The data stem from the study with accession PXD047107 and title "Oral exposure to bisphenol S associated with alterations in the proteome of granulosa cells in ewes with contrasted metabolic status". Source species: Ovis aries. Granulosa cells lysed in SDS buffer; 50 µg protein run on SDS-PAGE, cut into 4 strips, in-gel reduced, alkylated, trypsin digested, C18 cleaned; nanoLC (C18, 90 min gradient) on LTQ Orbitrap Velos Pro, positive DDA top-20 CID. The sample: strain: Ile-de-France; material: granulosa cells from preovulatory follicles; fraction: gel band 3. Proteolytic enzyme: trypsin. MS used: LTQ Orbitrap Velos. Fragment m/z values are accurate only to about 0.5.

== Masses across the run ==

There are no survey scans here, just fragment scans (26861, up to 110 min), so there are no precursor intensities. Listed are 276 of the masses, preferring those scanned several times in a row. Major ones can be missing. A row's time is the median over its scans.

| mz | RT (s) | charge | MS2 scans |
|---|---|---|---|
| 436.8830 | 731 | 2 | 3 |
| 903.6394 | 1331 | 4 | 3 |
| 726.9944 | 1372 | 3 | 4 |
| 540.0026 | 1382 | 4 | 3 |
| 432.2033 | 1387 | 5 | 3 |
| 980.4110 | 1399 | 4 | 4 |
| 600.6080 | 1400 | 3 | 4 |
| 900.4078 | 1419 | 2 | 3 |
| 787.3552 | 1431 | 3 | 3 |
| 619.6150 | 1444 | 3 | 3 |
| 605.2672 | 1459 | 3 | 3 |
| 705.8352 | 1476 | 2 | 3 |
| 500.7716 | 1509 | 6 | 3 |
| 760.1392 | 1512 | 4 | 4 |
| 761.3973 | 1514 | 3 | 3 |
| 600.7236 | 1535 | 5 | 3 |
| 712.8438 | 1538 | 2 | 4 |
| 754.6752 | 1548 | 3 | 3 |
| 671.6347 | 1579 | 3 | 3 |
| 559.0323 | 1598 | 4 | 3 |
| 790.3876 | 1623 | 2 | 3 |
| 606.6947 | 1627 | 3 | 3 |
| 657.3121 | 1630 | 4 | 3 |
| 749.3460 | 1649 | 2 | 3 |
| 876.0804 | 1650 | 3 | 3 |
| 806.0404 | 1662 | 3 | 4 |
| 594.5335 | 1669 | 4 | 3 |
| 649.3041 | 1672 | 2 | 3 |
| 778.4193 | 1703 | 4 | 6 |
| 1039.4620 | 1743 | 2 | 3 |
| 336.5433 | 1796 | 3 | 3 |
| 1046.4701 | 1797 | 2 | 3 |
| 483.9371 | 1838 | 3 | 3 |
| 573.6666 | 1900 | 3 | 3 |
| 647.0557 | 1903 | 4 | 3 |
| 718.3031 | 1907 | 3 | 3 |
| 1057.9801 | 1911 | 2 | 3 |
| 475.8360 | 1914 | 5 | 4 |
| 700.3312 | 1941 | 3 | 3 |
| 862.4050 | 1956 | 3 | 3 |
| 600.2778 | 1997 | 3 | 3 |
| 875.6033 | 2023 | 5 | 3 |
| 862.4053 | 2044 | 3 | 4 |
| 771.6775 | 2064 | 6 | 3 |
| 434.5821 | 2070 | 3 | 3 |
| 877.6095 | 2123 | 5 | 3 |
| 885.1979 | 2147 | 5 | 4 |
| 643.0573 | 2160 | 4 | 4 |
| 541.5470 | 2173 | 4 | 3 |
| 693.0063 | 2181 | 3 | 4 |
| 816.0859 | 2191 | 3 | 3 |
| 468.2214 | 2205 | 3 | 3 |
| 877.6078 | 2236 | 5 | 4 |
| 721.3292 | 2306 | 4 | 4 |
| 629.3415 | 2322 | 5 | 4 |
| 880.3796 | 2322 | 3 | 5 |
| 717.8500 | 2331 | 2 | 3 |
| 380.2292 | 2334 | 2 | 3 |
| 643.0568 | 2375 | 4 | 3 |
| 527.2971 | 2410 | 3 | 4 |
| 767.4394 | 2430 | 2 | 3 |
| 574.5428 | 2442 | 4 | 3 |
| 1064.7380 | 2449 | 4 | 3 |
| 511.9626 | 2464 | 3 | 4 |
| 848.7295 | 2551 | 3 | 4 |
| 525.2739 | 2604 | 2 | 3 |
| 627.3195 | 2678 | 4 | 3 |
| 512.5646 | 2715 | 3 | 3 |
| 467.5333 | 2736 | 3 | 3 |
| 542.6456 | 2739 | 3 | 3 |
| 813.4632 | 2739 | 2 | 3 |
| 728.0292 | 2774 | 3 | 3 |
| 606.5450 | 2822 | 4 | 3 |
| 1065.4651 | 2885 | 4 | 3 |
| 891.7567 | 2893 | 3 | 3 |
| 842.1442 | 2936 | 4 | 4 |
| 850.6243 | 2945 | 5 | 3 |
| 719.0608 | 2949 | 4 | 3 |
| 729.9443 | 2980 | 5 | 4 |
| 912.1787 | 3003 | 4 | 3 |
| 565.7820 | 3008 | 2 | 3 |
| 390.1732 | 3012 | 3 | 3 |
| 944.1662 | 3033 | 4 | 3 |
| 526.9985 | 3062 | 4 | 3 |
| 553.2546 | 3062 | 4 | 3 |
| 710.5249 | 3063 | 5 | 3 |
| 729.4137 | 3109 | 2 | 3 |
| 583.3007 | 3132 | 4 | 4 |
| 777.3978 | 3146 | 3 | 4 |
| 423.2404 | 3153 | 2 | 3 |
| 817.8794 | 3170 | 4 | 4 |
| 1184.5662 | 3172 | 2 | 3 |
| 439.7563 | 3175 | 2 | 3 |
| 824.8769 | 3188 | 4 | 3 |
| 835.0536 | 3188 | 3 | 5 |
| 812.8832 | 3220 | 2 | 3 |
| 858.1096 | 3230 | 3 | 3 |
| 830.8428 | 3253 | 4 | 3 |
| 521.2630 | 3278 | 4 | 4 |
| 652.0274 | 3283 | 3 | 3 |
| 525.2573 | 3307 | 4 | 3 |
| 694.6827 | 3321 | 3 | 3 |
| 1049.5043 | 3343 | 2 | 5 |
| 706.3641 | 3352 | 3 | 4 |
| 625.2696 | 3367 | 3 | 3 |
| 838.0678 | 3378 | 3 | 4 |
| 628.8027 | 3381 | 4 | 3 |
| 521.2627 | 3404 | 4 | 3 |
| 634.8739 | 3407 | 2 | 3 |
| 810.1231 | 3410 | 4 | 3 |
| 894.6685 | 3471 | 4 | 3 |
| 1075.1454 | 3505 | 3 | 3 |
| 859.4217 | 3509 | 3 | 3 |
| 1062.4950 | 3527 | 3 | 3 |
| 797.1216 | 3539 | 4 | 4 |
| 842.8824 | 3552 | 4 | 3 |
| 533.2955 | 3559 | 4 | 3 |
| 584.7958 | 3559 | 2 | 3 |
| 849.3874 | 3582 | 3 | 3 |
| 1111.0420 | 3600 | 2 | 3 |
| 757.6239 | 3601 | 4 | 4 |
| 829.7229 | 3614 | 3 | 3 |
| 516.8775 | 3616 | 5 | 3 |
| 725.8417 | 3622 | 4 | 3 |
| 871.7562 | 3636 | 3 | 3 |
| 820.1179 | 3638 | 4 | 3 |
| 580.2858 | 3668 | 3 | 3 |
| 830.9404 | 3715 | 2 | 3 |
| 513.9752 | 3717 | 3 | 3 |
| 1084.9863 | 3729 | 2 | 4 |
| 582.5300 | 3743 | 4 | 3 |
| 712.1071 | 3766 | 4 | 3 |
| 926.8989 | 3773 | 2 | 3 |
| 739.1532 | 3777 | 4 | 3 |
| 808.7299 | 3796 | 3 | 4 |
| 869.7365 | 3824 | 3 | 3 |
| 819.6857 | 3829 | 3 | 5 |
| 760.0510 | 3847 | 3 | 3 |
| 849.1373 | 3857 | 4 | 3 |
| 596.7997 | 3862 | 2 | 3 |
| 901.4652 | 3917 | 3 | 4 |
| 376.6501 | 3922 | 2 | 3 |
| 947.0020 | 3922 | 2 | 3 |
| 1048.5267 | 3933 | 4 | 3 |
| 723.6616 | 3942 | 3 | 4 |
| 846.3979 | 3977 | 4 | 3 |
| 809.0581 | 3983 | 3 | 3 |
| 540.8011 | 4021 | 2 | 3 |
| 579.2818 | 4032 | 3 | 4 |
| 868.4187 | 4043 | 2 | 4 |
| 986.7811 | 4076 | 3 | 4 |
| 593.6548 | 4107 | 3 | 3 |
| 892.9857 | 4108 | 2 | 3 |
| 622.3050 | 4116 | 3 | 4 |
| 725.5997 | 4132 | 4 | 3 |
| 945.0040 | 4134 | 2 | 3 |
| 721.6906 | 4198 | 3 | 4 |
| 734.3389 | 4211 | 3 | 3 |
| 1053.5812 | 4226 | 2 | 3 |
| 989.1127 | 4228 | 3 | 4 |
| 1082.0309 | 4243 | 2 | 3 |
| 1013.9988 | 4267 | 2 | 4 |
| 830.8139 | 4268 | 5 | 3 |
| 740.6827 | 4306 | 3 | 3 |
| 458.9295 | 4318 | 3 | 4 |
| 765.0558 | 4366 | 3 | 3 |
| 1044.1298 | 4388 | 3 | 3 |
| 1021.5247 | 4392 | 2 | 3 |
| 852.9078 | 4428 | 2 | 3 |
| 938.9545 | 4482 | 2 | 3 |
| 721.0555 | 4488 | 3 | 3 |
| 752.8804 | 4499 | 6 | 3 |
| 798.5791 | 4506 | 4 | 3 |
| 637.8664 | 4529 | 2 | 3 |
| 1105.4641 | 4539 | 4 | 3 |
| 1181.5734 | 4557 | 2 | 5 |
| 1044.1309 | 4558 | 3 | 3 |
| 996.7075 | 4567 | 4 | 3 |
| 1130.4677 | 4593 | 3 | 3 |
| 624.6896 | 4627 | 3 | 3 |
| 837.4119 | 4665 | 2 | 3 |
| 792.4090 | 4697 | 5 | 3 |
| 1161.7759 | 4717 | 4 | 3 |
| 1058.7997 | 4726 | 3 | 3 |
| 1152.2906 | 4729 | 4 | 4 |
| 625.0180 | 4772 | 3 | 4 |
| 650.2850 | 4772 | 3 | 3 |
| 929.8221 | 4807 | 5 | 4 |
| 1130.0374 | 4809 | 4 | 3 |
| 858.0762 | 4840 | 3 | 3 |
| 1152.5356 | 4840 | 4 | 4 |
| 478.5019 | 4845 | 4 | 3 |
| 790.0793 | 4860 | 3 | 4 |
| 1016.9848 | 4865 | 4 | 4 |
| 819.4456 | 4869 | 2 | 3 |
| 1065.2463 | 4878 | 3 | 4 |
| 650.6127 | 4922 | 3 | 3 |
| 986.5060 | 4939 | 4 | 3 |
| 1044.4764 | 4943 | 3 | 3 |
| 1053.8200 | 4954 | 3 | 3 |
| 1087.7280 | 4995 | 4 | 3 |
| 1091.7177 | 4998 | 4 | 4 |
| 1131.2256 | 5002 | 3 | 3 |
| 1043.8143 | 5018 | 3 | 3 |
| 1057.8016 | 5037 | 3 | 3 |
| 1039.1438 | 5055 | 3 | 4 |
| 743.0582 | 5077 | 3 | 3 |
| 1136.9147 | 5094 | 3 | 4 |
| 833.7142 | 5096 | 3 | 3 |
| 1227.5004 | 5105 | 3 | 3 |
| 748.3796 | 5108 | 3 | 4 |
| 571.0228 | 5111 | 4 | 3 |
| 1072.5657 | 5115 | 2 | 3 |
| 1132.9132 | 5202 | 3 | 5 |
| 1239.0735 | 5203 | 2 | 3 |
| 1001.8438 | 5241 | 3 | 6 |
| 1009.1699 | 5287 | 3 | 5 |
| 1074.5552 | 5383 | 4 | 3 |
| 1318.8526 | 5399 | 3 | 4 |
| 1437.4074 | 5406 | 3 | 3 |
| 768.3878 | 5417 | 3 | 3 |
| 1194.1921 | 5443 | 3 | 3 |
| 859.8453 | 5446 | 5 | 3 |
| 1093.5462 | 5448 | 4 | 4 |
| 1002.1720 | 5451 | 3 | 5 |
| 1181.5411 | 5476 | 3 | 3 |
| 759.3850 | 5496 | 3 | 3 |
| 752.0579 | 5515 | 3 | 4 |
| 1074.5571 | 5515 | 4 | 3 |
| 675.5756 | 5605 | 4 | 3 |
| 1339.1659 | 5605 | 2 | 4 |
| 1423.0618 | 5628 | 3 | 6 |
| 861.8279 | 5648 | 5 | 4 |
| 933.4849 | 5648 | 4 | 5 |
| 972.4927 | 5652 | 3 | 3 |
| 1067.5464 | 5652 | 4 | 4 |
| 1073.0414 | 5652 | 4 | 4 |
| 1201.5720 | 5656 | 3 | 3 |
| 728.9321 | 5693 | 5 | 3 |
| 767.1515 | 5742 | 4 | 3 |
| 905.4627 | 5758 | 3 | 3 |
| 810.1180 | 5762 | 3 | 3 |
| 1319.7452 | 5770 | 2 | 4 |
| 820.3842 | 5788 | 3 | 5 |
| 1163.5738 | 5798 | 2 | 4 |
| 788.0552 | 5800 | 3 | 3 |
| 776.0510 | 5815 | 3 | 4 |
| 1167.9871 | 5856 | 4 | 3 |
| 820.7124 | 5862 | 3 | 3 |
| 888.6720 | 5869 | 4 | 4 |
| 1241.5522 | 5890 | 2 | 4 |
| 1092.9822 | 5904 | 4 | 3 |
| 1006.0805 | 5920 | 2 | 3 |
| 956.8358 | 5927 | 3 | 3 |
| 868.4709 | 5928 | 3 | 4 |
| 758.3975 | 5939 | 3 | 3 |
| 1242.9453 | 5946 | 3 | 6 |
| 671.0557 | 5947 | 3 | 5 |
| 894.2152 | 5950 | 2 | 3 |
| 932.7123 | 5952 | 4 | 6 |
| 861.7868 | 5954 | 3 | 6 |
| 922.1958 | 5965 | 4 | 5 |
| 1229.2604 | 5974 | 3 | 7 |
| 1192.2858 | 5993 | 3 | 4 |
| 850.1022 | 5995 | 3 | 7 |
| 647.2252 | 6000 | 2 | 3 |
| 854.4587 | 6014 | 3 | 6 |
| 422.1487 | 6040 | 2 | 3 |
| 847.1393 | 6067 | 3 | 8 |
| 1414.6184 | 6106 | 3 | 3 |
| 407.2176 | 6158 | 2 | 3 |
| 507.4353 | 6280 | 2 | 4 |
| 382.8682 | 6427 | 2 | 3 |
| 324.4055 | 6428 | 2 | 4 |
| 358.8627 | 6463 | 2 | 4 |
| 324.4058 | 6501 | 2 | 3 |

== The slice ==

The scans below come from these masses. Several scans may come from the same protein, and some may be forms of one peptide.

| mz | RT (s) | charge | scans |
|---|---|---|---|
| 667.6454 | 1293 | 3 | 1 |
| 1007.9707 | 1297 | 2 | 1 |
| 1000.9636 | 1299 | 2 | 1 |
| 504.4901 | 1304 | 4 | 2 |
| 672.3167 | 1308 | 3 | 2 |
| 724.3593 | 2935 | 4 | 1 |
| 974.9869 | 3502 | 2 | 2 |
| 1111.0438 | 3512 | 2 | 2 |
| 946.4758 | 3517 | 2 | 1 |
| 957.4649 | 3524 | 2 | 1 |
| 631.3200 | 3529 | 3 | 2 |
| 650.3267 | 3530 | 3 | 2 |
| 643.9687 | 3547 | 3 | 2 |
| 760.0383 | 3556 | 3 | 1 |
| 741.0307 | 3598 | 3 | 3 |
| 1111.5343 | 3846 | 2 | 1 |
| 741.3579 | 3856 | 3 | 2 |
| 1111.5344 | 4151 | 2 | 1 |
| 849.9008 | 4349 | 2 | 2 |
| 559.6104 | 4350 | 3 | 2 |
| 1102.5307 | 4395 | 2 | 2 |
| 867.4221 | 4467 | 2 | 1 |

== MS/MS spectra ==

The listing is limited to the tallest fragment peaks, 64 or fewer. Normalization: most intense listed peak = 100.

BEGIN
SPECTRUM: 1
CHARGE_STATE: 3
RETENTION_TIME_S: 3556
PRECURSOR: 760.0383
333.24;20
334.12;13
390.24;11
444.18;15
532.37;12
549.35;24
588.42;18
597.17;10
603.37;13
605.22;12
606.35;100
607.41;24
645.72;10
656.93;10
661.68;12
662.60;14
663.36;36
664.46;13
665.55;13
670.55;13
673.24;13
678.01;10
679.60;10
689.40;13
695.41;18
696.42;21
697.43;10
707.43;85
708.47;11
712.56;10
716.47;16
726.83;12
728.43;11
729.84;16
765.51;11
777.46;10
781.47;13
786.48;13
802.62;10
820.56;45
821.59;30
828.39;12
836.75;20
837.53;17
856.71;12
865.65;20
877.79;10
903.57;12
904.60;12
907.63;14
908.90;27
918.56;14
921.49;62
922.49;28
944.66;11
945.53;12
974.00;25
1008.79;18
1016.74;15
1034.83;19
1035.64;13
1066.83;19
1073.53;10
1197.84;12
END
Identified fragments: {"y2+": 333.24, "y4+": 549.35, "y5+": 606.35, "y6+": 707.43, "y7+": 820.56, "y8+": 921.49, "b6+": 765.51, "b12++": 679.60, "b13++": 729.84, "b14++": 786.48, "b16++": 865.65, "b19++": 1066.83, "y6-H2O+": 689.40, "b12-H2O++": 670.55, "b10-H2O++ or y4-NH3+": 532.37, "y5+ iso1": 607.41, "y6+ iso1": 708.47, "y7+ iso1": 821.59, "y8+ iso1": 922.49}
Peptide call: (+57.02)-QSNSKYAASSYLTLTGSEWK
Est. probability: 0.45
Not ruled out: QSNSK(+57.02)YAASSYLTLTGSEWK (confidence 0.15)
Source protein: Ig-like domain-containing protein (JEQ12_007521, A0A836CU14), if the peptide is right

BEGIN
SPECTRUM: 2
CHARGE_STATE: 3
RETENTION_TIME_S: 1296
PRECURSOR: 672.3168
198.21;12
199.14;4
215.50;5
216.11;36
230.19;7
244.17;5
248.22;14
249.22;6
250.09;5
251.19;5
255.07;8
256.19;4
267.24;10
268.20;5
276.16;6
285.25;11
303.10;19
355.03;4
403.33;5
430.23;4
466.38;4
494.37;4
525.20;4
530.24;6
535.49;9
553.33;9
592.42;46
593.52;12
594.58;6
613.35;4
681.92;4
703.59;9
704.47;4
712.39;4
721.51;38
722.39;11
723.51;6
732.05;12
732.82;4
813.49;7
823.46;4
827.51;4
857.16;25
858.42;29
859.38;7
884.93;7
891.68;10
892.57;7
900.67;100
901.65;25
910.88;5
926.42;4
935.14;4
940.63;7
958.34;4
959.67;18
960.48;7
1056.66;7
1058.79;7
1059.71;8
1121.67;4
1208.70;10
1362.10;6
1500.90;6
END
Identified fragments: {"y2+": 248.22, "y5+": 535.49, "y6+": 592.42, "y7+": 721.51, "y8+": 858.42, "y9+": 959.67, "y10+": 1058.79, "y14++": 813.49, "y15++": 857.16, "y16++": 900.67, "b2+": 216.11, "b3+": 303.10, "b5+": 553.33, "b9+": 1056.66, "b12++": 712.39, "b17++": 935.14, "y2-H2O+": 230.19, "y16-H2O++": 891.68, "b2-H2O+": 198.21, "b3-H2O+": 285.25, "b12-H2O++ or y7-H2O+": 703.59, "y13++ or b13-H2O++": 732.05, "y6+ iso1": 593.52, "y7+ iso1": 722.39, "y8+ iso1": 859.38, "y9+ iso1": 960.48}
Peptide call: SKSSYTC(+71.04)EVTHEGSTVTK
Est. probability: 0.85
Source protein: Ig-like domain-containing protein (JEQ12_007521, A0A836CU14)

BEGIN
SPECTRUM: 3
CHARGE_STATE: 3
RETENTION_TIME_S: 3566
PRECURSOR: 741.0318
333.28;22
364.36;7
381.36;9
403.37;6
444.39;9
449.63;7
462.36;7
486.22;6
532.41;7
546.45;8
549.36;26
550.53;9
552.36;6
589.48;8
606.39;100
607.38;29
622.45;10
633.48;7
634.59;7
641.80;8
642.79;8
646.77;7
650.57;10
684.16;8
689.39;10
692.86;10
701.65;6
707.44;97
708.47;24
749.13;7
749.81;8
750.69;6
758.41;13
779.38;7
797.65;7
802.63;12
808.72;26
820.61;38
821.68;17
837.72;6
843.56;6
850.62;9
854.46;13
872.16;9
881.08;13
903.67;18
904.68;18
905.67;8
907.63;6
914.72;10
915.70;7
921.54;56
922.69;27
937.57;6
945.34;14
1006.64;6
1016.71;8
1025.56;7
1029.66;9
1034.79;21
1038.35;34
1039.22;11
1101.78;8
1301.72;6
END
Identified fragments: {"y2+": 333.28, "y3+": 462.36, "y4+": 549.36, "y5+": 606.39, "y6+": 707.44, "y7+": 820.61, "y8+": 921.54, "y9+": 1034.79, "b7+": 779.38, "b8+": 850.62, "b9+": 937.57, "b13++": 701.65, "b15++": 808.72, "b18++": 945.34, "b19++": 1038.35, "y3-H2O+": 444.39, "y4-NH3+": 532.41, "y6-H2O+": 689.39, "y9-H2O+": 1016.71, "b10-H2O+": 1006.64, "y4+ iso1": 550.53, "y5+ iso1": 607.38, "y7+ iso1": 821.68, "y8+ iso1": 922.69}
Peptide call: QSNSKYAASSYLTLTGSEWK
Est. probability: 0.99
Source protein: Ig-like domain-containing protein (JEQ12_007521, A0A836CU14)

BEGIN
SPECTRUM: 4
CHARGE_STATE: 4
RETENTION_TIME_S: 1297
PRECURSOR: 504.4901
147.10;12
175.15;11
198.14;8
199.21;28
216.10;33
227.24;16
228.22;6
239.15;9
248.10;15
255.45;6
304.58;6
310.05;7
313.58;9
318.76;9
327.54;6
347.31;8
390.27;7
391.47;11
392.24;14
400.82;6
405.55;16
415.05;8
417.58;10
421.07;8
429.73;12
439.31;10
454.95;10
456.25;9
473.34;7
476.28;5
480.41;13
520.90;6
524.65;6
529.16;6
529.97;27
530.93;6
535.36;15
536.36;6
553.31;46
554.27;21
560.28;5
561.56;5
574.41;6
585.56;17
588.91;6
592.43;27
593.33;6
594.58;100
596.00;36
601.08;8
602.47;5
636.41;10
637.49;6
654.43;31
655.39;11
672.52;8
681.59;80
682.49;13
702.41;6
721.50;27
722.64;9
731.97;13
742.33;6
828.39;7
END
The same neutral mass as scan 2, at another charge and at about the same time. Shared peaks include that scan's b2+, b5+, y2+, y5+, y6+ and y7+.
Identified fragments: {"y1+": 147.10, "y2+": 248.10, "y3+": 347.31, "y5+": 535.36, "y6+": 592.43, "y7+": 721.50, "y8++": 429.73, "y9++": 480.41, "y10++": 529.97, "y11++": 594.58, "y12++": 681.59, "b2+": 216.10, "b4+": 390.27, "b5+": 553.31, "b6+": 654.43, "b7+": 828.39, "y6-H2O+": 574.41, "b2-H2O+": 198.14, "b2-NH3+": 199.21, "b6-H2O+": 636.41, "y13++ or b13-H2O++": 731.97, "b5+ iso1": 554.27, "y6+ iso1": 593.33, "b6-H2O+ iso1": 637.49, "b6+ iso1": 655.39, "y7+ iso1": 722.64}
Peptide call: SKSSYTC(+71.04)EVTHEGSTVTK
Est. probability: 0.90
Source protein: Ig-like domain-containing protein (JEQ12_007521, A0A836CU14)

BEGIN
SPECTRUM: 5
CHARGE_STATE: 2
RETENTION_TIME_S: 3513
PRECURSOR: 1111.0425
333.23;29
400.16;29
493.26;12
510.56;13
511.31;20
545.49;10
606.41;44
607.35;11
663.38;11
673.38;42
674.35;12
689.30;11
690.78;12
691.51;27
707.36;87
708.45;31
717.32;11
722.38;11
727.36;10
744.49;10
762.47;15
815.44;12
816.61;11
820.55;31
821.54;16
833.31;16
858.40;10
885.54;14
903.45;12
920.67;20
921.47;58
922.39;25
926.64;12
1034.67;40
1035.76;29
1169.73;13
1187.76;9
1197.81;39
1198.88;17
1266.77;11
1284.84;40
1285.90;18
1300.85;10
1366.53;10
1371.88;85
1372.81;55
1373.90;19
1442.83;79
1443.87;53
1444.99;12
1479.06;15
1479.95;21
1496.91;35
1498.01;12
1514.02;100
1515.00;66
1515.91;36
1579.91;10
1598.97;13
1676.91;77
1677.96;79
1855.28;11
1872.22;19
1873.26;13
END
The same neutral mass as scan 3, in a different charge state. The peaks in common include that scan's y2+, y5+, y6+, y7+, y8+ and y9+.
Identified fragments: {"y2+": 333.23, "y5+": 606.41, "y6+": 707.36, "y7+": 820.55, "y8+": 921.47, "y9+": 1034.67, "y10+": 1197.81, "y11+": 1284.84, "y12+": 1371.88, "y13+": 1442.83, "y14+": 1514.02, "y15+": 1676.91, "b5+": 545.49, "b11+": 1187.76, "b12+": 1300.85, "y11-H2O+": 1266.77, "b4-NH3+": 400.16, "b6-NH3+": 691.51, "b7-NH3+": 762.47, "b8-NH3+": 833.31, "b9-NH3+": 920.67, "b11-H2O+": 1169.73, "b15-NH3+": 1598.97, "y16++ or y8-H2O+": 903.45, "b14-H2O+ or y14-NH3+": 1496.91, "y5+ iso1": 607.35, "y7+ iso1": 821.54, "y8+ iso1": 922.39, "y9+ iso1": 1035.76, "y10+ iso1": 1198.88, "y11+ iso1": 1285.90, "y12+ iso1": 1372.81, "y13+ iso1": 1443.87, "y14+ iso1": 1515.00, "y15+ iso1": 1677.96}
Peptide call: QSNSKYAASSYLTLTGSEWK
Est. probability: 0.99
Source protein: Ig-like domain-containing protein (JEQ12_007521, A0A836CU14)

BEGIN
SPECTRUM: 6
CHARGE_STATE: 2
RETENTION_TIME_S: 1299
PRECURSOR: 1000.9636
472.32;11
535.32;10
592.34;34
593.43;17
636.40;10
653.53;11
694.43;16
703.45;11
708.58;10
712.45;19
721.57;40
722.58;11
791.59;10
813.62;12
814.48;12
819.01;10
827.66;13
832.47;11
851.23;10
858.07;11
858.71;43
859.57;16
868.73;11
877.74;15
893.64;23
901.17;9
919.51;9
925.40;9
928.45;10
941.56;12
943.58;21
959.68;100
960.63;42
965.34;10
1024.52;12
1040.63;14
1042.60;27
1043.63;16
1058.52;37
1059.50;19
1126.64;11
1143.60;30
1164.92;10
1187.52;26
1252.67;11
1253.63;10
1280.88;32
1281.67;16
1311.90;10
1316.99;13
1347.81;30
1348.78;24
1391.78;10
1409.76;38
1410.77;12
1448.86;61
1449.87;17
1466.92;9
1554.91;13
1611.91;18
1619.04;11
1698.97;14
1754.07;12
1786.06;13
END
Compared with scan 2, the neutral mass is about 14.02 Da lighter. Recurring here: scan 2's y6+, y7+, y8+, y9+ and y10+. Shifted by that mass, divided by the ion's charge: scan 2's b9+ to 1042.60, y16++ to 893.64.
Identified fragments: {"y6+": 592.34, "y7+": 721.57, "y8+": 858.71, "y9+": 959.68, "y10+": 1058.52, "y12+": 1347.81, "y13+": 1448.86, "y14+": 1611.91, "y15+": 1698.97, "y16+": 1786.06, "y16++": 893.64, "b7+": 814.48, "b8+": 943.58, "b9+": 1042.60, "b10+": 1143.60, "b11+": 1280.88, "b12+": 1409.76, "b13+": 1466.92, "b16+": 1754.07, "b16++": 877.74, "b6-H2O+": 636.40, "b9-H2O+": 1024.52, "b10-NH3+": 1126.64, "b12-H2O+": 1391.78, "y6+ iso1": 593.43, "y7+ iso1": 722.58, "y8+ iso1": 859.57, "y9+ iso1": 960.63, "b9+ iso1": 1043.63, "y10+ iso1": 1059.50, "y12+ iso1": 1348.78, "b12+ iso1": 1410.77, "y13+ iso1": 1449.87}
Peptide call: SKSSYTC(+57.02)EVTHEGSTVTK
Est. probability: 0.99
Source protein: Ig-like domain-containing protein (JEQ12_007521, A0A836CU14)

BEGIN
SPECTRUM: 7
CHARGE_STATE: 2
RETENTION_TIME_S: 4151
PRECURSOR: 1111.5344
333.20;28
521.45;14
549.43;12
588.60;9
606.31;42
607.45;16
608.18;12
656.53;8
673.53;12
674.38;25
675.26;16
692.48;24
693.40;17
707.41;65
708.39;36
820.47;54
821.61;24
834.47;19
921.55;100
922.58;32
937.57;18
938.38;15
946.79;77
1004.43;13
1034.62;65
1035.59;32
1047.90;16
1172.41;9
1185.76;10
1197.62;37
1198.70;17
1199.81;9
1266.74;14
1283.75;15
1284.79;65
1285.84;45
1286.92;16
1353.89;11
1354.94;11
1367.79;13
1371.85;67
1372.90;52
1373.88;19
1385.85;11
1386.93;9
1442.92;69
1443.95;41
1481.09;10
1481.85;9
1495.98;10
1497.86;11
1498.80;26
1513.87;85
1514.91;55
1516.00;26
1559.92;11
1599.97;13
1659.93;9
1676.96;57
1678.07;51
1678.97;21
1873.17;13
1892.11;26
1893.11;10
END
Against scan 3, the neutral mass is about 0.98 Da heavier. Shared peaks include scan 3's y2+, y4+, y5+, y6+, y7+, y8+ and y9+.
Identified fragments: {"y2+": 333.20, "y4+": 549.43, "y5+": 606.31, "y6+": 707.41, "y7+": 820.47, "y8+": 921.55, "y9+": 1034.62, "y10+": 1197.62, "y11+": 1284.79, "y12+": 1371.85, "y13+": 1442.92, "y14+": 1513.87, "y15+": 1676.96, "y17+": 1892.11, "y17++": 946.79, "y18++": 1004.43, "y19++": 1047.90, "y11-H2O+": 1266.74, "y15-NH3+": 1659.93, "b6-NH3+": 692.48, "b8-NH3+": 834.47, "b12-H2O+": 1283.75, "b13-NH3+": 1385.85, "b14-H2O+": 1497.86, "b14-NH3+": 1498.80, "b15-NH3+": 1599.97, "y5+ iso1": 607.45, "y6+ iso1": 708.39, "y7+ iso1": 821.61, "y8+ iso1": 922.58, "y9+ iso1": 1035.59, "y10+ iso1": 1198.70, "y11+ iso1": 1285.84, "y12+ iso1": 1372.90, "b13-NH3+ iso1": 1386.93, "y13+ iso1": 1443.95, "y14+ iso1": 1514.91, "y15+ iso1": 1678.07, "y17+ iso1": 1893.11}
Peptide call: QSN(+0.98)SKYAASSYLTLTGSEWK
Est. probability: 0.95
Source protein: Ig-like domain-containing protein (JEQ12_007521, A0A836CU14)

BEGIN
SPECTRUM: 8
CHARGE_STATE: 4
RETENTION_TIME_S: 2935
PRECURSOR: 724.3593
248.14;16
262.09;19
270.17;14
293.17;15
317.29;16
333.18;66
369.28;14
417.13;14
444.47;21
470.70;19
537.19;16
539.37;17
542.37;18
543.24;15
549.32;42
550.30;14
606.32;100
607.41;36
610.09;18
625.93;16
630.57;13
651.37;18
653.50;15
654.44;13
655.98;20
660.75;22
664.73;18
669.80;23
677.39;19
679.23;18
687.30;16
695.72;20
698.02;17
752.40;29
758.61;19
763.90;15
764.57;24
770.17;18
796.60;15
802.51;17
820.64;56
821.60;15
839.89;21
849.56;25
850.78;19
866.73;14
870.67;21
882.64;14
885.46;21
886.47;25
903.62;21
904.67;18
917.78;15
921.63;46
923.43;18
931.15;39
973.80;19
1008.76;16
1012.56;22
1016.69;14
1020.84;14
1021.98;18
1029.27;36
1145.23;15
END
Identified fragments: {"y2+": 333.18, "y4+": 549.32, "y5+": 606.32, "y7+": 820.64, "y8+": 921.63, "b7+": 802.51, "b11++": 610.09, "b16++": 849.56, "b17++": 931.15, "b21++": 1145.23, "b19-H2O++": 1029.27, "y4+ iso1": 550.30, "y5+ iso1": 607.41, "y7+ iso1": 821.60}
Peptide call: TTQASK(+57.02)QSNSKYAASSYLTLTGSEWK
Est. probability: 0.15
Not ruled out: (+57.02)-TTQASKQSNSKYAASSYLTLTGSEWK (confidence 0.15)
Source protein: Ig-like domain-containing protein (JEQ12_007521, A0A836CU14), if the peptide is right

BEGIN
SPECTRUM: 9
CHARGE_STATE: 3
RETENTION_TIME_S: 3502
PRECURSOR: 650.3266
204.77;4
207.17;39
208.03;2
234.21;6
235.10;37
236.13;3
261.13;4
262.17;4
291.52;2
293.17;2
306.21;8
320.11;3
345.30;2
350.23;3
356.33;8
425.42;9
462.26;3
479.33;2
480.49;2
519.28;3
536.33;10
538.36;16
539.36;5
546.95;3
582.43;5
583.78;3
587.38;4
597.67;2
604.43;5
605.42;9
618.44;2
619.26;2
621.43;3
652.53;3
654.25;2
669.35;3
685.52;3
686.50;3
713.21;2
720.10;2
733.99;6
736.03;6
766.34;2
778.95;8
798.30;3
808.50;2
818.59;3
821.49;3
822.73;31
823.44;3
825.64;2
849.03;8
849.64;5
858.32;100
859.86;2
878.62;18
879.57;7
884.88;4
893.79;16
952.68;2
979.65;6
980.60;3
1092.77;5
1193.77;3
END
Identified fragments: {"y2+": 234.21, "y4+": 605.42, "y6+": 821.49, "y7+": 878.62, "y8+": 979.65, "y9+": 1092.77, "y9++": 546.95, "y10+": 1193.77, "y13++": 778.95, "y14++": 822.73, "y16++": 893.79, "b2+": 235.10, "b3+": 306.21, "b10++": 536.33, "y4-H2O+": 587.38, "b5-H2O+": 462.26, "a2+": 207.17, "y15++ or b15++": 858.32, "y7+ iso1": 879.57, "y8+ iso1": 980.60}
Peptide call: YAASSYLTLTGSEWK(+57.02)SK
Est. probability: 0.70
Source protein: Ig-like domain-containing protein (JEQ12_007521, A0A836CU14), if the peptide is right

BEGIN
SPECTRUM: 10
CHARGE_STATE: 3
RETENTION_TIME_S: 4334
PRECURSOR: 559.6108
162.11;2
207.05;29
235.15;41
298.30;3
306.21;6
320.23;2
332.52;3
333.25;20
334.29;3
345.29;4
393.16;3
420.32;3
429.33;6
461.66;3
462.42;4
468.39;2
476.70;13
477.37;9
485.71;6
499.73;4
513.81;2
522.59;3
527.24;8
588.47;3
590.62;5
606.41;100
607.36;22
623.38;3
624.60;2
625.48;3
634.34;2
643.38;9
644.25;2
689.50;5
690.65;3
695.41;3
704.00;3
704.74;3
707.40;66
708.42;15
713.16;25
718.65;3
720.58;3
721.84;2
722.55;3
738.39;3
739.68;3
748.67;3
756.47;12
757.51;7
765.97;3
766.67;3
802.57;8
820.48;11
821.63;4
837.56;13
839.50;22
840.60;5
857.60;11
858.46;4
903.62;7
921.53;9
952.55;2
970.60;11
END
Compared with scan 5, the neutral mass is about 544.26 Da lighter. The peaks in common include scan 5's y2+, y5+, y6+, y7+ and y8+. Shifted by that mass: scan 5's b11+ to 643.38 (b6+ here), b12+ to 756.47 (b7+ here).
Identified fragments: {"y2+": 333.25, "y5+": 606.41, "y6+": 707.40, "y7+": 820.48, "y8+": 921.53, "b2+": 235.15, "b3+": 306.21, "b4+": 393.16, "b6+": 643.38, "b7+": 756.47, "b8+": 857.60, "b8++": 429.33, "b9+": 970.60, "b14++": 765.97, "y13-H2O++": 713.16, "b7-H2O+": 738.39, "b8-H2O+": 839.50, "b9-H2O+": 952.55, "y5+ iso1": 607.36, "b6+ iso1": 644.25, "y6+ iso1": 708.42, "y7+ iso1": 821.63, "b8-H2O+ iso1": 840.60, "b8+ iso1": 858.46}
Peptide call: YAASSYLTLTGSEWK
Est. probability: 0.99
Source protein: Ig-like domain-containing protein (JEQ12_007521, A0A836CU14)

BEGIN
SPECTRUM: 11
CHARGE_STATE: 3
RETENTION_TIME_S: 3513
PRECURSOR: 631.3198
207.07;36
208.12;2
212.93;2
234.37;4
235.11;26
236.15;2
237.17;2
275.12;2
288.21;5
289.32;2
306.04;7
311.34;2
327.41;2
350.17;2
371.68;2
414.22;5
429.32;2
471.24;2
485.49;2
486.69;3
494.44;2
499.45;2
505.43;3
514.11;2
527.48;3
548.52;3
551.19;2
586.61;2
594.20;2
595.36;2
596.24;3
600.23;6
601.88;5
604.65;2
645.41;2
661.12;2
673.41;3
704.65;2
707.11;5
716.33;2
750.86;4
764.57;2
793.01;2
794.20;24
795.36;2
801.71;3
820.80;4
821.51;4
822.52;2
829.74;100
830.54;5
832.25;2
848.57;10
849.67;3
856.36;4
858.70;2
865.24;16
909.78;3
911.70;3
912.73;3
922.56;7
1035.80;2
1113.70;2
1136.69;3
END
Against scan 10, the neutral mass is about 215.13 Da heavier. Recurring here: scan 10's b2+ and b3+. Shifted by that mass: scan 10's y2+ to 548.52 (y4+ here), y5+ to 821.51 (y7+ here), y6+ to 922.56 (y8+ here), y7+ to 1035.80 (y9+ here), y8+ to 1136.69 (y10+ here).
Identified fragments: {"y2+": 234.37, "y4+": 548.52, "y6+": 764.57, "y7+": 821.51, "y8+": 922.56, "y9+": 1035.80, "y10+": 1136.69, "y12++": 707.11, "y14++": 794.20, "y15++": 829.74, "y16++": 865.24, "b2+": 235.11, "b3+": 306.04, "b3-H2O+": 288.21, "b10-H2O++": 527.48, "a2+": 207.07, "y7+ iso1": 822.52}
Peptide call: YAASSYLTLTGSEWKSK
Est. probability: 0.99
Source protein: Ig-like domain-containing protein (JEQ12_007521, A0A836CU14)

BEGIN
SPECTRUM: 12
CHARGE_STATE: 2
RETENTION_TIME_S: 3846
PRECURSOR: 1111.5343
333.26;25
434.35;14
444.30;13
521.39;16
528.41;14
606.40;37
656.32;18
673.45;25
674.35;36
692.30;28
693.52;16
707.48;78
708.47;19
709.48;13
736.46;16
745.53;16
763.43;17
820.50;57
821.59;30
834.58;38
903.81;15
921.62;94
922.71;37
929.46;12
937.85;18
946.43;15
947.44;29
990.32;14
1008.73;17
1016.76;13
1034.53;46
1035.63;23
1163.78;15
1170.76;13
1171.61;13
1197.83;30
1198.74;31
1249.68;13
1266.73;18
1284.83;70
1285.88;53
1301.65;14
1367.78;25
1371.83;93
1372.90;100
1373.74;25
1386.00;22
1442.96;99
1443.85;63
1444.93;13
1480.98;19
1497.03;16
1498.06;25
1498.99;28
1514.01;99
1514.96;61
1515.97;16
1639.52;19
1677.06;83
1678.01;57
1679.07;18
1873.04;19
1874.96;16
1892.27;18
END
The same precursor as scan 7, but 5 min earlier. Shared peaks include that scan's y9+, y10+, y11+, y12+, y13+, y14+, y15+ and y17+.
Identified fragments: {"y2+": 333.26, "y5+": 606.40, "y6+": 707.48, "y7+": 820.50, "y8+": 921.62, "y9+": 1034.53, "y10+": 1197.83, "y11+": 1284.83, "y12+": 1371.83, "y13+": 1442.96, "y14+": 1514.01, "y15+": 1677.06, "y17+": 1892.27, "b12+": 1301.65, "y3-H2O+": 444.30, "y9-H2O+": 1016.76, "y11-H2O+": 1266.73, "y17-NH3+": 1874.96, "b5-H2O+": 528.41, "b6-NH3+": 692.30, "b7-NH3+": 763.43, "b8-NH3+": 834.58, "b11-H2O+": 1170.76, "b14-NH3+": 1498.99, "b18-NH3+": 1873.04, "y6+ iso1": 708.47, "y7+ iso1": 821.59, "y8+ iso1": 922.71, "y9+ iso1": 1035.63, "y11+ iso1": 1285.88, "y12+ iso1": 1372.90, "y13+ iso1": 1443.85, "y14+ iso1": 1514.96, "y15+ iso1": 1678.01}
Peptide call: QSN(+0.98)SKYAASSYLTLTGSEWK
Est. probability: 0.75
Source protein: Ig-like domain-containing protein (JEQ12_007521, A0A836CU14), if the peptide is right

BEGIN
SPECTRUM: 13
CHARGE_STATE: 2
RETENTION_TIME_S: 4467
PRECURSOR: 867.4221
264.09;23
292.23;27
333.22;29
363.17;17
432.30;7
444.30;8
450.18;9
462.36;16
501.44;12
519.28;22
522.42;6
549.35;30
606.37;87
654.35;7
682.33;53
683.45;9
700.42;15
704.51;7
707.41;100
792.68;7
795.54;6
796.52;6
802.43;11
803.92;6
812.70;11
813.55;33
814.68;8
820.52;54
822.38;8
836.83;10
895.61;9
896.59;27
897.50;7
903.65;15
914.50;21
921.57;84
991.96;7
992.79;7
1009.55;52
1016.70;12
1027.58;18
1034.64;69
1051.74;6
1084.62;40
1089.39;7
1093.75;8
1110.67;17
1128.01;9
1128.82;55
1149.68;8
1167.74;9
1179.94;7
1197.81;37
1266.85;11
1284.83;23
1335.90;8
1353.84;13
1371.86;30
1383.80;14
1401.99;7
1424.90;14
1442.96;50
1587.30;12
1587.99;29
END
Compared with scan 10, the neutral mass is about 57.02 Da heavier. Recurring here: scan 10's y2+, y5+, y6+, y7+ and y8+. Moved by the same mass: that scan's b2+ to 292.23, b3+ to 363.17, b4+ to 450.18, b6+ to 700.42, b7+ to 813.55.
Identified fragments: {"y2+": 333.22, "y3+": 462.36, "y4+": 549.35, "y5+": 606.37, "y6+": 707.41, "y7+": 820.52, "y8+": 921.57, "y9+": 1034.64, "y10+": 1197.81, "y11+": 1284.83, "y12+": 1371.86, "y13+": 1442.96, "b2+": 292.23, "b3+": 363.17, "b4+": 450.18, "b6+": 700.42, "b7+": 813.55, "b8+": 914.50, "b9+": 1027.58, "b10+": 1128.82, "y3-H2O+": 444.30, "y7-H2O+": 802.43, "y9-H2O+": 1016.70, "y12-H2O+": 1353.84, "b4-H2O+": 432.30, "b5-H2O+": 519.28, "b6-H2O+": 682.33, "b7-H2O+": 795.54, "b8-H2O+": 896.59, "b9-H2O+": 1009.55, "b10-H2O+": 1110.67, "b11-H2O+": 1167.74, "b13-H2O+": 1383.80, "a2+": 264.09, "b6-H2O+ iso1": 683.45, "b7+ iso1": 814.68}
Peptide call: (+57.02)-YAASSYLTLTGSEWK
Est. probability: 0.65
Source protein: Ig-like domain-containing protein (JEQ12_007521, A0A836CU14), if the peptide is right

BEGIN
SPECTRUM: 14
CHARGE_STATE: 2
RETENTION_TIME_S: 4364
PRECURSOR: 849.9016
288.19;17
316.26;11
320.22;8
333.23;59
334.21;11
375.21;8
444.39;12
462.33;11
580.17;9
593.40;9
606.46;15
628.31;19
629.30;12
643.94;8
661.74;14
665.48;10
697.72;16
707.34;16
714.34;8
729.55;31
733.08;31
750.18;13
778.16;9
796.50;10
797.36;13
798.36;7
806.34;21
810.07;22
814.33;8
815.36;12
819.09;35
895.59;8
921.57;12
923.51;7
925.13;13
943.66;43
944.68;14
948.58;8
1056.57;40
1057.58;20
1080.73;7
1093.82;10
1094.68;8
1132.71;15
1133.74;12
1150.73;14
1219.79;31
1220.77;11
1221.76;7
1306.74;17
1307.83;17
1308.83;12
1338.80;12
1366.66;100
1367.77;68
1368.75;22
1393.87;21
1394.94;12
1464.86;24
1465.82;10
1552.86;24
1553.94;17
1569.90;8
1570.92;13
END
Identified fragments: -
Peptide call: unassigned

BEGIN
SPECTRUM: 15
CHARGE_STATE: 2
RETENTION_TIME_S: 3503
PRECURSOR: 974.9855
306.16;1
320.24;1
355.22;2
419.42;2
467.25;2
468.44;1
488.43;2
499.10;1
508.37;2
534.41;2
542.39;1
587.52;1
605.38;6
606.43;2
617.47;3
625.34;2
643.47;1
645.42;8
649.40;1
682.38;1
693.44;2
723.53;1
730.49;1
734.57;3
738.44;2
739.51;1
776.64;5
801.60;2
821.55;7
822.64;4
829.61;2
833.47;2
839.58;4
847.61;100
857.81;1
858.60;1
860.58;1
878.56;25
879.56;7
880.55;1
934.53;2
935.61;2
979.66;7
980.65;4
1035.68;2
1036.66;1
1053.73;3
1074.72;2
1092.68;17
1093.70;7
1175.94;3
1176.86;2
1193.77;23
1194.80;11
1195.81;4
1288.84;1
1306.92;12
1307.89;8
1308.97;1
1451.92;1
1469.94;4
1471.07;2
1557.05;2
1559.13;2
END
Against scan 11, the neutral mass is about 57.02 Da heavier. Shifted by that mass: that scan's y4+ to 605.38, y6+ to 821.55, y7+ to 878.56, y8+ to 979.66, y9+ to 1092.68.
Identified fragments: {"y3+": 419.42, "y4+": 605.38, "y5+": 734.57, "y6+": 821.55, "y7+": 878.56, "y8+": 979.66, "y9+": 1092.68, "y10+": 1193.77, "y11+": 1306.92, "y12+": 1469.94, "b7-H2O+": 738.44, "b8-H2O+": 839.58, "b10-H2O+": 1053.73, "a8+": 829.61, "y4+ iso1": 606.43, "y7+ iso1": 879.56, "y8+ iso1": 980.65, "y9+ iso1": 1093.70, "y10+ iso1": 1194.80, "y11+ iso1": 1307.89, "y12+ iso1": 1471.07}
Peptide call: YAASSYLTLTGSEWK(+57.02)SK
Est. probability: 0.65
Not ruled out: YAASSYLTLTGSEWKSK(+57.02) (confidence 0.05)
Source protein: Ig-like domain-containing protein (JEQ12_007521, A0A836CU14), if the peptide is right

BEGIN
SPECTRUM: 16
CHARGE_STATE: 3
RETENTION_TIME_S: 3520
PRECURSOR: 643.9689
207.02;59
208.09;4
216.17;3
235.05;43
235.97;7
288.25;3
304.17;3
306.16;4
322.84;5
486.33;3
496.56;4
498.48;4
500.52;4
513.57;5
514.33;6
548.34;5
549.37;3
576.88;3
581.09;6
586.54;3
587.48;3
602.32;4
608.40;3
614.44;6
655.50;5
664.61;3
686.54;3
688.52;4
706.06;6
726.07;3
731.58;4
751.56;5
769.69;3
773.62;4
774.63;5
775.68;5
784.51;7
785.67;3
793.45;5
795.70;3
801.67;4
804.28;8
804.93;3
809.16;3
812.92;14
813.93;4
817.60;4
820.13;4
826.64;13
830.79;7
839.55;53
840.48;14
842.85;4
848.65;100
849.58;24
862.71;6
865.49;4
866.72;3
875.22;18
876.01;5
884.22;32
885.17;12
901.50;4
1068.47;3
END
Against scan 11, the neutral mass is about 37.95 Da heavier. Recurring here: that scan's b2+, b3+ and y4+. Shifted by that mass, divided by the ion's charge: scan 11's y12++ to 726.07, y14++ to 812.92, y15++ to 848.65, y16++ to 884.22.
Identified fragments: {"y4+": 548.34, "y12++": 726.07, "y14++": 812.92, "y15++": 848.65, "y16++": 884.22, "b2+": 235.05, "b3+": 306.16, "y2-H2O+": 216.17, "a2+": 207.02, "y14-H2O++ or y14-NH3++": 804.28, "y16-H2O++ or y16-NH3++": 875.22}
Peptide call: YAASSYLTLTGSEWKSK with a calcium ion in place of two protons (+37.947 Da) (unlocalised)
Est. probability: 0.90
Source protein: Ig-like domain-containing protein (JEQ12_007521, A0A836CU14)

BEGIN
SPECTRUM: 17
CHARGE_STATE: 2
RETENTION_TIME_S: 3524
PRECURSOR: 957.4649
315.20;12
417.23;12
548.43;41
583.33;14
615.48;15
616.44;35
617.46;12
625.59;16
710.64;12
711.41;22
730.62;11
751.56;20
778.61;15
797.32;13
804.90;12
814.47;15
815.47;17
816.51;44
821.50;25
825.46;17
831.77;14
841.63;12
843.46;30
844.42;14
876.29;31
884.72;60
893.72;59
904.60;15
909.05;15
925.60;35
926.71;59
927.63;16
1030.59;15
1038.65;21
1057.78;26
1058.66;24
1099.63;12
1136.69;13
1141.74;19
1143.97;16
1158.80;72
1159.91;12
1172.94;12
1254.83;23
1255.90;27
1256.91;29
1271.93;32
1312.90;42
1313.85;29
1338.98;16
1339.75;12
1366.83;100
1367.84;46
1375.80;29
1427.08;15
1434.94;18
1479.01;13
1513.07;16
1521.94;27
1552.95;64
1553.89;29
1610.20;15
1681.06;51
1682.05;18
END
Relative to scan 11, the neutral mass is about 21.98 Da heavier. Shared peaks include that scan's y4+. Moved by the same mass, divided by the ion's charge: scan 11's y7+ to 843.46, y9+ to 1057.78, y10+ to 1158.80, y16++ to 876.29.
Identified fragments: {"y4+": 548.43, "y7+": 843.46, "y9+": 1057.78, "y10+": 1158.80, "y11+": 1271.93, "y12+": 1434.94, "y13+": 1521.94, "y16++": 876.29, "b13+": 1366.83, "b14+": 1552.95, "b15+": 1681.06, "b16++": 884.72, "y10-NH3+": 1141.74, "y11-NH3+": 1254.83, "b6-H2O+": 625.59, "a6+": 615.48, "y7+ iso1": 844.42, "y10+ iso1": 1159.91, "b13+ iso1": 1367.84, "b14+ iso1": 1553.89, "b15+ iso1": 1682.05}
Peptide call: YAASSYLTLTGSEWKSK plus a sodium ion in place of a proton (+21.982 Da), site not determined
Est. probability: 0.90
Source protein: Ig-like domain-containing protein (JEQ12_007521, A0A836CU14)

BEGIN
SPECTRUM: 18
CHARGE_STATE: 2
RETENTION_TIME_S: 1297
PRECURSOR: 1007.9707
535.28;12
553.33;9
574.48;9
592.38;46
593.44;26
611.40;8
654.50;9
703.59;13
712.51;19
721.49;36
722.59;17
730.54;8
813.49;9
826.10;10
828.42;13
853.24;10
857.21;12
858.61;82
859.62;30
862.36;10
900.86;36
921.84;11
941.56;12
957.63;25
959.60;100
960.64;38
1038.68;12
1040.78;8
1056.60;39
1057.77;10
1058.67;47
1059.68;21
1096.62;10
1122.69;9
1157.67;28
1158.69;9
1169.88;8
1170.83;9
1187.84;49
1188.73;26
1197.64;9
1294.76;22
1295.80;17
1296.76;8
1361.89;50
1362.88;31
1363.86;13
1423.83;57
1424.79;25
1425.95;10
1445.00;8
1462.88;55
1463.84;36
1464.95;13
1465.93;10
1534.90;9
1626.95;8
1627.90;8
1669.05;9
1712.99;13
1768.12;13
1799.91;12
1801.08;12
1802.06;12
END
The same neutral mass as scan 2, in a different charge state and at about the same time. Shared peaks include scan 2's y6+, y7+, y8+, y9+, y10+, y14++, y15++ and y16++.
Identified fragments: {"y6+": 592.38, "y7+": 721.49, "y8+": 858.61, "y9+": 959.60, "y10+": 1058.67, "y11+": 1187.84, "y12+": 1361.89, "y13+": 1462.88, "y14++": 813.49, "y15+": 1712.99, "y15++": 857.21, "y16+": 1799.91, "y16++": 900.86, "b5+": 553.33, "b6+": 654.50, "b7+": 828.42, "b8+": 957.63, "b9+": 1056.60, "b10+": 1157.67, "b11+": 1294.76, "b12+": 1423.83, "b12++": 712.51, "y6-H2O+": 574.48, "b9-H2O+": 1038.68, "y7-H2O+ or b12-H2O++": 703.59, "y7+ iso1": 722.59, "y8+ iso1": 859.62, "y9+ iso1": 960.64, "b9+ iso1": 1057.77, "y10+ iso1": 1059.68, "b10+ iso1": 1158.69, "y11+ iso1": 1188.73, "b11+ iso1": 1295.80, "y12+ iso1": 1362.88, "b12+ iso1": 1424.79, "y13+ iso1": 1463.84, "y16+ iso1": 1801.08}
Peptide call: SKSSYTC(+71.04)EVTHEGSTVTK
Est. probability: 0.90
Source protein: Ig-like domain-containing protein (JEQ12_007521, A0A836CU14)

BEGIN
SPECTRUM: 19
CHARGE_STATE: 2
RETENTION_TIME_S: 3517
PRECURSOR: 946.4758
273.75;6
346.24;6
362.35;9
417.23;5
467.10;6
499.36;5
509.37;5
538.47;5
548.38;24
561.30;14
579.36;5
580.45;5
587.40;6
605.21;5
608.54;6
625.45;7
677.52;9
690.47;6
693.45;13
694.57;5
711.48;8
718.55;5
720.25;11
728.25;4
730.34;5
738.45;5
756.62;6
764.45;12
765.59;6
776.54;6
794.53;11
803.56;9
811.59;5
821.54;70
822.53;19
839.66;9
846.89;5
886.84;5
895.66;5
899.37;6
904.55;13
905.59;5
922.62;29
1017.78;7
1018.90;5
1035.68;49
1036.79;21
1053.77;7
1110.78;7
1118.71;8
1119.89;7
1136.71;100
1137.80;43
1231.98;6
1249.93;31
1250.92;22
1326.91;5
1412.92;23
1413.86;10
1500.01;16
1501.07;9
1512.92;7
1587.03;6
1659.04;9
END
The same neutral mass as scan 11, in a different charge state and at about the same time. The peaks in common include that scan's y4+, y6+, y7+, y8+, y9+ and y10+.
Identified fragments: {"y3+": 362.35, "y4+": 548.38, "y5+": 677.52, "y6+": 764.45, "y7+": 821.54, "y8+": 922.62, "y9+": 1035.68, "y10+": 1136.71, "y11+": 1249.93, "y12+": 1412.92, "y13+": 1500.01, "y14+": 1587.03, "b7+": 756.62, "b15+": 1659.04, "y7-H2O+": 803.56, "y8-H2O+": 904.55, "y9-H2O+": 1017.78, "y9-H2O++": 509.37, "y10-H2O+": 1118.71, "b7-H2O+": 738.45, "b8-H2O+": 839.66, "b10-H2O+": 1053.77, "b11-H2O+": 1110.78, "b13-H2O+": 1326.91, "b14-H2O+": 1512.92, "y6+ iso1": 765.59, "y7+ iso1": 822.53, "y9-H2O+ iso1": 1018.90, "y9+ iso1": 1036.79, "y10+ iso1": 1137.80, "y11+ iso1": 1250.92, "y12+ iso1": 1413.86, "y13+ iso1": 1501.07}
Peptide call: YAASSYLTLTGSEWKSK
Est. probability: 0.99
Source protein: Ig-like domain-containing protein (JEQ12_007521, A0A836CU14)

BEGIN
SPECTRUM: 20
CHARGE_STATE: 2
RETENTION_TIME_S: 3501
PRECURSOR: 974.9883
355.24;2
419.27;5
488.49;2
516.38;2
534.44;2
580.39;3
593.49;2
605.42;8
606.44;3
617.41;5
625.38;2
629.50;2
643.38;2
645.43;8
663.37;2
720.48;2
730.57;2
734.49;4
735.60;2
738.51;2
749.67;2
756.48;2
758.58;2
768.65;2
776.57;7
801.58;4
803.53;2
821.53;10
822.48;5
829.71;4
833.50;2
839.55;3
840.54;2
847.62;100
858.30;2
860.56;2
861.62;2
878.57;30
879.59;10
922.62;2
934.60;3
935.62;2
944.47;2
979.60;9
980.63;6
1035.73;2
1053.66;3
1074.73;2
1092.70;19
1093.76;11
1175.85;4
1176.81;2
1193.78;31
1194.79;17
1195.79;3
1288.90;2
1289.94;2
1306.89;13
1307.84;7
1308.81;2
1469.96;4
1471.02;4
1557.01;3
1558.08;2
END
Against scan 11, the neutral mass is about 57.02 Da heavier. Moved by the same mass: that scan's y4+ to 605.42, y6+ to 821.53, y7+ to 878.57, y8+ to 979.60, y9+ to 1092.70.
Identified fragments: {"y3+": 419.27, "y4+": 605.42, "y5+": 734.49, "y6+": 821.53, "y7+": 878.57, "y8+": 979.60, "y9+": 1092.70, "y10+": 1193.78, "y11+": 1306.89, "y12+": 1469.96, "y13+": 1557.01, "b6+": 643.38, "b7+": 756.48, "y7-H2O+": 860.56, "y10-H2O+": 1175.85, "b6-H2O+": 625.38, "b7-H2O+": 738.51, "b8-H2O+": 839.55, "b10-H2O+": 1053.66, "y4+ iso1": 606.44, "y5+ iso1": 735.60, "y6+ iso1": 822.48, "y7+ iso1": 879.59, "y8+ iso1": 980.63, "y9+ iso1": 1093.76, "y10-H2O+ iso1": 1176.81, "y10+ iso1": 1194.79, "y11+ iso1": 1307.84, "y13+ iso1": 1558.08}
Peptide call: YAASSYLTLTGSEWK(+57.02)SK
Est. probability: 0.60
Not ruled out: YAASSYLTLTGSEWKSK(+57.02) (confidence 0.10)
Source protein: Ig-like domain-containing protein (JEQ12_007521, A0A836CU14), if the peptide is right

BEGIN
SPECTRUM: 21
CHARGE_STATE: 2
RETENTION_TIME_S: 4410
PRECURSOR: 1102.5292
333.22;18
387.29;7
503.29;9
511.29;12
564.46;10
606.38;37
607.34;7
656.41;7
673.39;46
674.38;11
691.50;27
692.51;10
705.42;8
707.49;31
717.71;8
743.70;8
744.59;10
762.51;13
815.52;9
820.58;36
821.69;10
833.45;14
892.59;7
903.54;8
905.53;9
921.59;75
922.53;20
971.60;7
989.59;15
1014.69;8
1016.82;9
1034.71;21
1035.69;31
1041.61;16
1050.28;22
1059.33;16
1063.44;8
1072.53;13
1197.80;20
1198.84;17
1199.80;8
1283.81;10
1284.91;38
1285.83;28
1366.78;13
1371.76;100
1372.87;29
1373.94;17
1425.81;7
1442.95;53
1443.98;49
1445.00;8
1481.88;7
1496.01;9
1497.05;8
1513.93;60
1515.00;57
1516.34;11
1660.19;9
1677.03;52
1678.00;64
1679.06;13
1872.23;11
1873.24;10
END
Relative to scan 5, the neutral mass is about 17.03 Da lighter. Recurring here: that scan's y8+, y9+, y10+, y11+, y12+, y13+, y14+ and y15+. Moved by the same mass: that scan's b12+ to 1283.81.
Identified fragments: {"y2+": 333.22, "y5+": 606.38, "y6+": 707.49, "y7+": 820.58, "y8+": 921.59, "y9+": 1034.71, "y10+": 1197.80, "y11+": 1284.91, "y12+": 1371.76, "y13+": 1442.95, "y14+": 1513.93, "y15+": 1677.03, "b6+": 691.50, "b7+": 762.51, "b8+": 833.45, "b12+": 1283.81, "y13-NH3+": 1425.81, "b5-NH3+": 511.29, "b6-H2O+": 673.39, "b7-H2O+": 744.59, "b8-H2O+": 815.52, "b9-NH3+": 903.54, "b10-H2O+": 989.59, "b13-H2O+": 1366.78, "a9+": 892.59, "y5+ iso1": 607.34, "b6+ iso1": 692.51, "y7+ iso1": 821.69, "y8+ iso1": 922.53, "y10+ iso1": 1198.84, "y11+ iso1": 1285.83, "y12+ iso1": 1372.87, "y13+ iso1": 1443.98, "y14+ iso1": 1515.00, "y15+ iso1": 1678.00}
Peptide call: (-17.03)-QSNSKYAASSYLTLTGSEWK
Est. probability: 0.99
Source protein: Ig-like domain-containing protein (JEQ12_007521, A0A836CU14)

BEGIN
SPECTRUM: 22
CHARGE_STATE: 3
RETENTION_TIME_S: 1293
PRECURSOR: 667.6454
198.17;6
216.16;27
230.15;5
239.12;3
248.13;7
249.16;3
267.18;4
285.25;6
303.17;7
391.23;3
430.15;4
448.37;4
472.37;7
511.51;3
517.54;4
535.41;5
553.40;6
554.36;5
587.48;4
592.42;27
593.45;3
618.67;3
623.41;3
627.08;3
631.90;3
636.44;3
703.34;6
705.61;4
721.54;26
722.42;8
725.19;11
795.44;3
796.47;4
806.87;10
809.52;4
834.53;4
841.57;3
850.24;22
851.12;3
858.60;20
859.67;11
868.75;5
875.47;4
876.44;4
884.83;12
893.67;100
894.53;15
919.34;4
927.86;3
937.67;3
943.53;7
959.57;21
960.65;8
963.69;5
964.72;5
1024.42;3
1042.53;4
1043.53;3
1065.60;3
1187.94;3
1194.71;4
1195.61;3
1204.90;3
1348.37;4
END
The same neutral mass as scan 6, at another charge and at about the same time. Shared peaks include scan 6's b8+, b9+, y6+, y7+, y8+, y9+ and y16++.
Identified fragments: {"y2+": 248.13, "y4+": 448.37, "y6+": 592.42, "y7+": 721.54, "y8+": 858.60, "y9+": 959.57, "y15++": 850.24, "y16++": 893.67, "b2+": 216.16, "b3+": 303.17, "b5+": 553.40, "b8+": 943.53, "b9+": 1042.53, "b12++": 705.61, "y2-H2O+": 230.15, "y7-H2O+": 703.34, "b2-H2O+": 198.17, "b3-H2O+": 285.25, "b6-H2O+": 636.44, "b7-H2O+": 796.47, "y13++ or b13-H2O++": 725.19, "y16-H2O++ or y16-NH3++": 884.83, "y6+ iso1": 593.45, "y7+ iso1": 722.42, "y8+ iso1": 859.67, "y9+ iso1": 960.65, "b9+ iso1": 1043.53}
Peptide call: SKSSYTC(+57.02)EVTHEGSTVTK
Est. probability: 0.99
Source protein: Ig-like domain-containing protein (JEQ12_007521, A0A836CU14)

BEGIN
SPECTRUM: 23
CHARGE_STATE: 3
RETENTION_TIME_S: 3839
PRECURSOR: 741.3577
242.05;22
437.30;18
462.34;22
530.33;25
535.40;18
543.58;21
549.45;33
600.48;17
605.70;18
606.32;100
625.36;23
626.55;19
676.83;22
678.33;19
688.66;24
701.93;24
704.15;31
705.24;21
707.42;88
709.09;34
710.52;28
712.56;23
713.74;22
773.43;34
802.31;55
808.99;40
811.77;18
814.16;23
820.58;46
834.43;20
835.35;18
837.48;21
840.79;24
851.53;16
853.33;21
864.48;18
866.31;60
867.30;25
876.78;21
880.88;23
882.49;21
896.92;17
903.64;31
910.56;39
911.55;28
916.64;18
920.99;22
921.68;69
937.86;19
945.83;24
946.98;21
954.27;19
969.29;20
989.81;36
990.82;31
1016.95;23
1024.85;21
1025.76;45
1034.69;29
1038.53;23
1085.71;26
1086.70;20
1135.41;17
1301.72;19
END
Same neutral mass as scan 7, at another charge, but 5 min earlier. The peaks in common include that scan's y4+, y5+, y6+, y7+, y8+ and y9+.
Identified fragments: {"y3+": 462.34, "y4+": 549.45, "y5+": 606.32, "y6+": 707.42, "y7+": 820.58, "y8+": 921.68, "y9+": 1034.69, "b8+": 851.53, "b10+": 1025.76, "b12+": 1301.72, "b13++": 701.93, "b15++": 808.99, "b16++": 837.48, "b18++": 945.83, "b8-NH3+": 834.43}
Peptide call: QSN(+0.98)SKYAASSYLTLTGSEWK
Est. probability: 0.65
Not ruled out: Q(+0.98)SNSKYAASSYLTLTGSEWK (confidence 0.25)
Source protein: Ig-like domain-containing protein (JEQ12_007521, A0A836CU14)

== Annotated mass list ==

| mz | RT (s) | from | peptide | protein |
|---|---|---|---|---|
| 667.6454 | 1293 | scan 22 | SKSSYTC(+57.02)EVTHEGSTVTK | Ig-like domain-containing protein (A0A836CU14) |
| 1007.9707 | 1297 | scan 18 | SKSSYTC(+71.04)EVTHEGSTVTK | Ig-like domain-containing protein (A0A836CU14) |
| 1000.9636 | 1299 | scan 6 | SKSSYTC(+57.02)EVTHEGSTVTK | Ig-like domain-containing protein (A0A836CU14) |
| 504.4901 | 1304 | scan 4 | SKSSYTC(+71.04)EVTHEGSTVTK | Ig-like domain-containing protein (A0A836CU14) |
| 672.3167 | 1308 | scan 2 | SKSSYTC(+71.04)EVTHEGSTVTK | Ig-like domain-containing protein (A0A836CU14) |
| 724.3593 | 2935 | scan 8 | TTQASK(+57.02)QSNSKYAASSYLTLTGSEWK (only a guess) | Ig-like domain-containing protein (A0A836CU14), if the peptide is right |
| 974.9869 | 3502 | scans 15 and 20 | YAASSYLTLTGSEWK(+57.02)SK (uncertain) | Ig-like domain-containing protein (A0A836CU14), if the peptide is right |
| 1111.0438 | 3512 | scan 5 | QSNSKYAASSYLTLTGSEWK | Ig-like domain-containing protein (A0A836CU14) |
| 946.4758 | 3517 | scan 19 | YAASSYLTLTGSEWKSK | Ig-like domain-containing protein (A0A836CU14) |
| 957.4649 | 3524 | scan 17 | YAASSYLTLTGSEWKSK with a sodium ion in place of a proton (+21.982 Da); the site is not settled | Ig-like domain-containing protein (A0A836CU14) |
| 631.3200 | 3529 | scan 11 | YAASSYLTLTGSEWKSK | Ig-like domain-containing protein (A0A836CU14) |
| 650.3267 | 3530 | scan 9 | YAASSYLTLTGSEWK(+57.02)SK (uncertain) | Ig-like domain-containing protein (A0A836CU14), if the peptide is right |
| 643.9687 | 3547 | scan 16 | YAASSYLTLTGSEWKSK + a calcium ion in place of two protons (+37.947 Da) (site open) | Ig-like domain-containing protein (A0A836CU14) |
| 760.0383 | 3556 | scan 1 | (+57.02)-QSNSKYAASSYLTLTGSEWK (only a guess) | Ig-like domain-containing protein (A0A836CU14), if the peptide is right |
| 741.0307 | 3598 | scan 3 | QSNSKYAASSYLTLTGSEWK | Ig-like domain-containing protein (A0A836CU14) |
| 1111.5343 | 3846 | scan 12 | QSN(+0.98)SKYAASSYLTLTGSEWK (uncertain) | Ig-like domain-containing protein (A0A836CU14), if the peptide is right |
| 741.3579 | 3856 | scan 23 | QSN(+0.98)SKYAASSYLTLTGSEWK (site uncertain) | Ig-like domain-containing protein (A0A836CU14) |
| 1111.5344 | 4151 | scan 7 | QSN(+0.98)SKYAASSYLTLTGSEWK | Ig-like domain-containing protein (A0A836CU14) |
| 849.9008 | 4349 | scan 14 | not assigned | - |
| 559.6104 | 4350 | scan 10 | YAASSYLTLTGSEWK | Ig-like domain-containing protein (A0A836CU14) |
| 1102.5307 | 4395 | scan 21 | (-17.03)-QSNSKYAASSYLTLTGSEWK | Ig-like domain-containing protein (A0A836CU14) |
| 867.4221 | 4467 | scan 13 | (+57.02)-YAASSYLTLTGSEWK (uncertain) | Ig-like domain-containing protein (A0A836CU14), if the peptide is right |

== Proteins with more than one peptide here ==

- Scans 2, 3, 4, 5, 6, 7, 10, 11, 16, 17, 18, 19, 21, 22 and 23: 4 peptides of Ig-like domain-containing protein (JEQ12_007521, A0A836CU14). These scans cover residues 410-447 of its 455 residues. Scans 1, 8, 9, 12, 13, 15 and 20 may belong here too.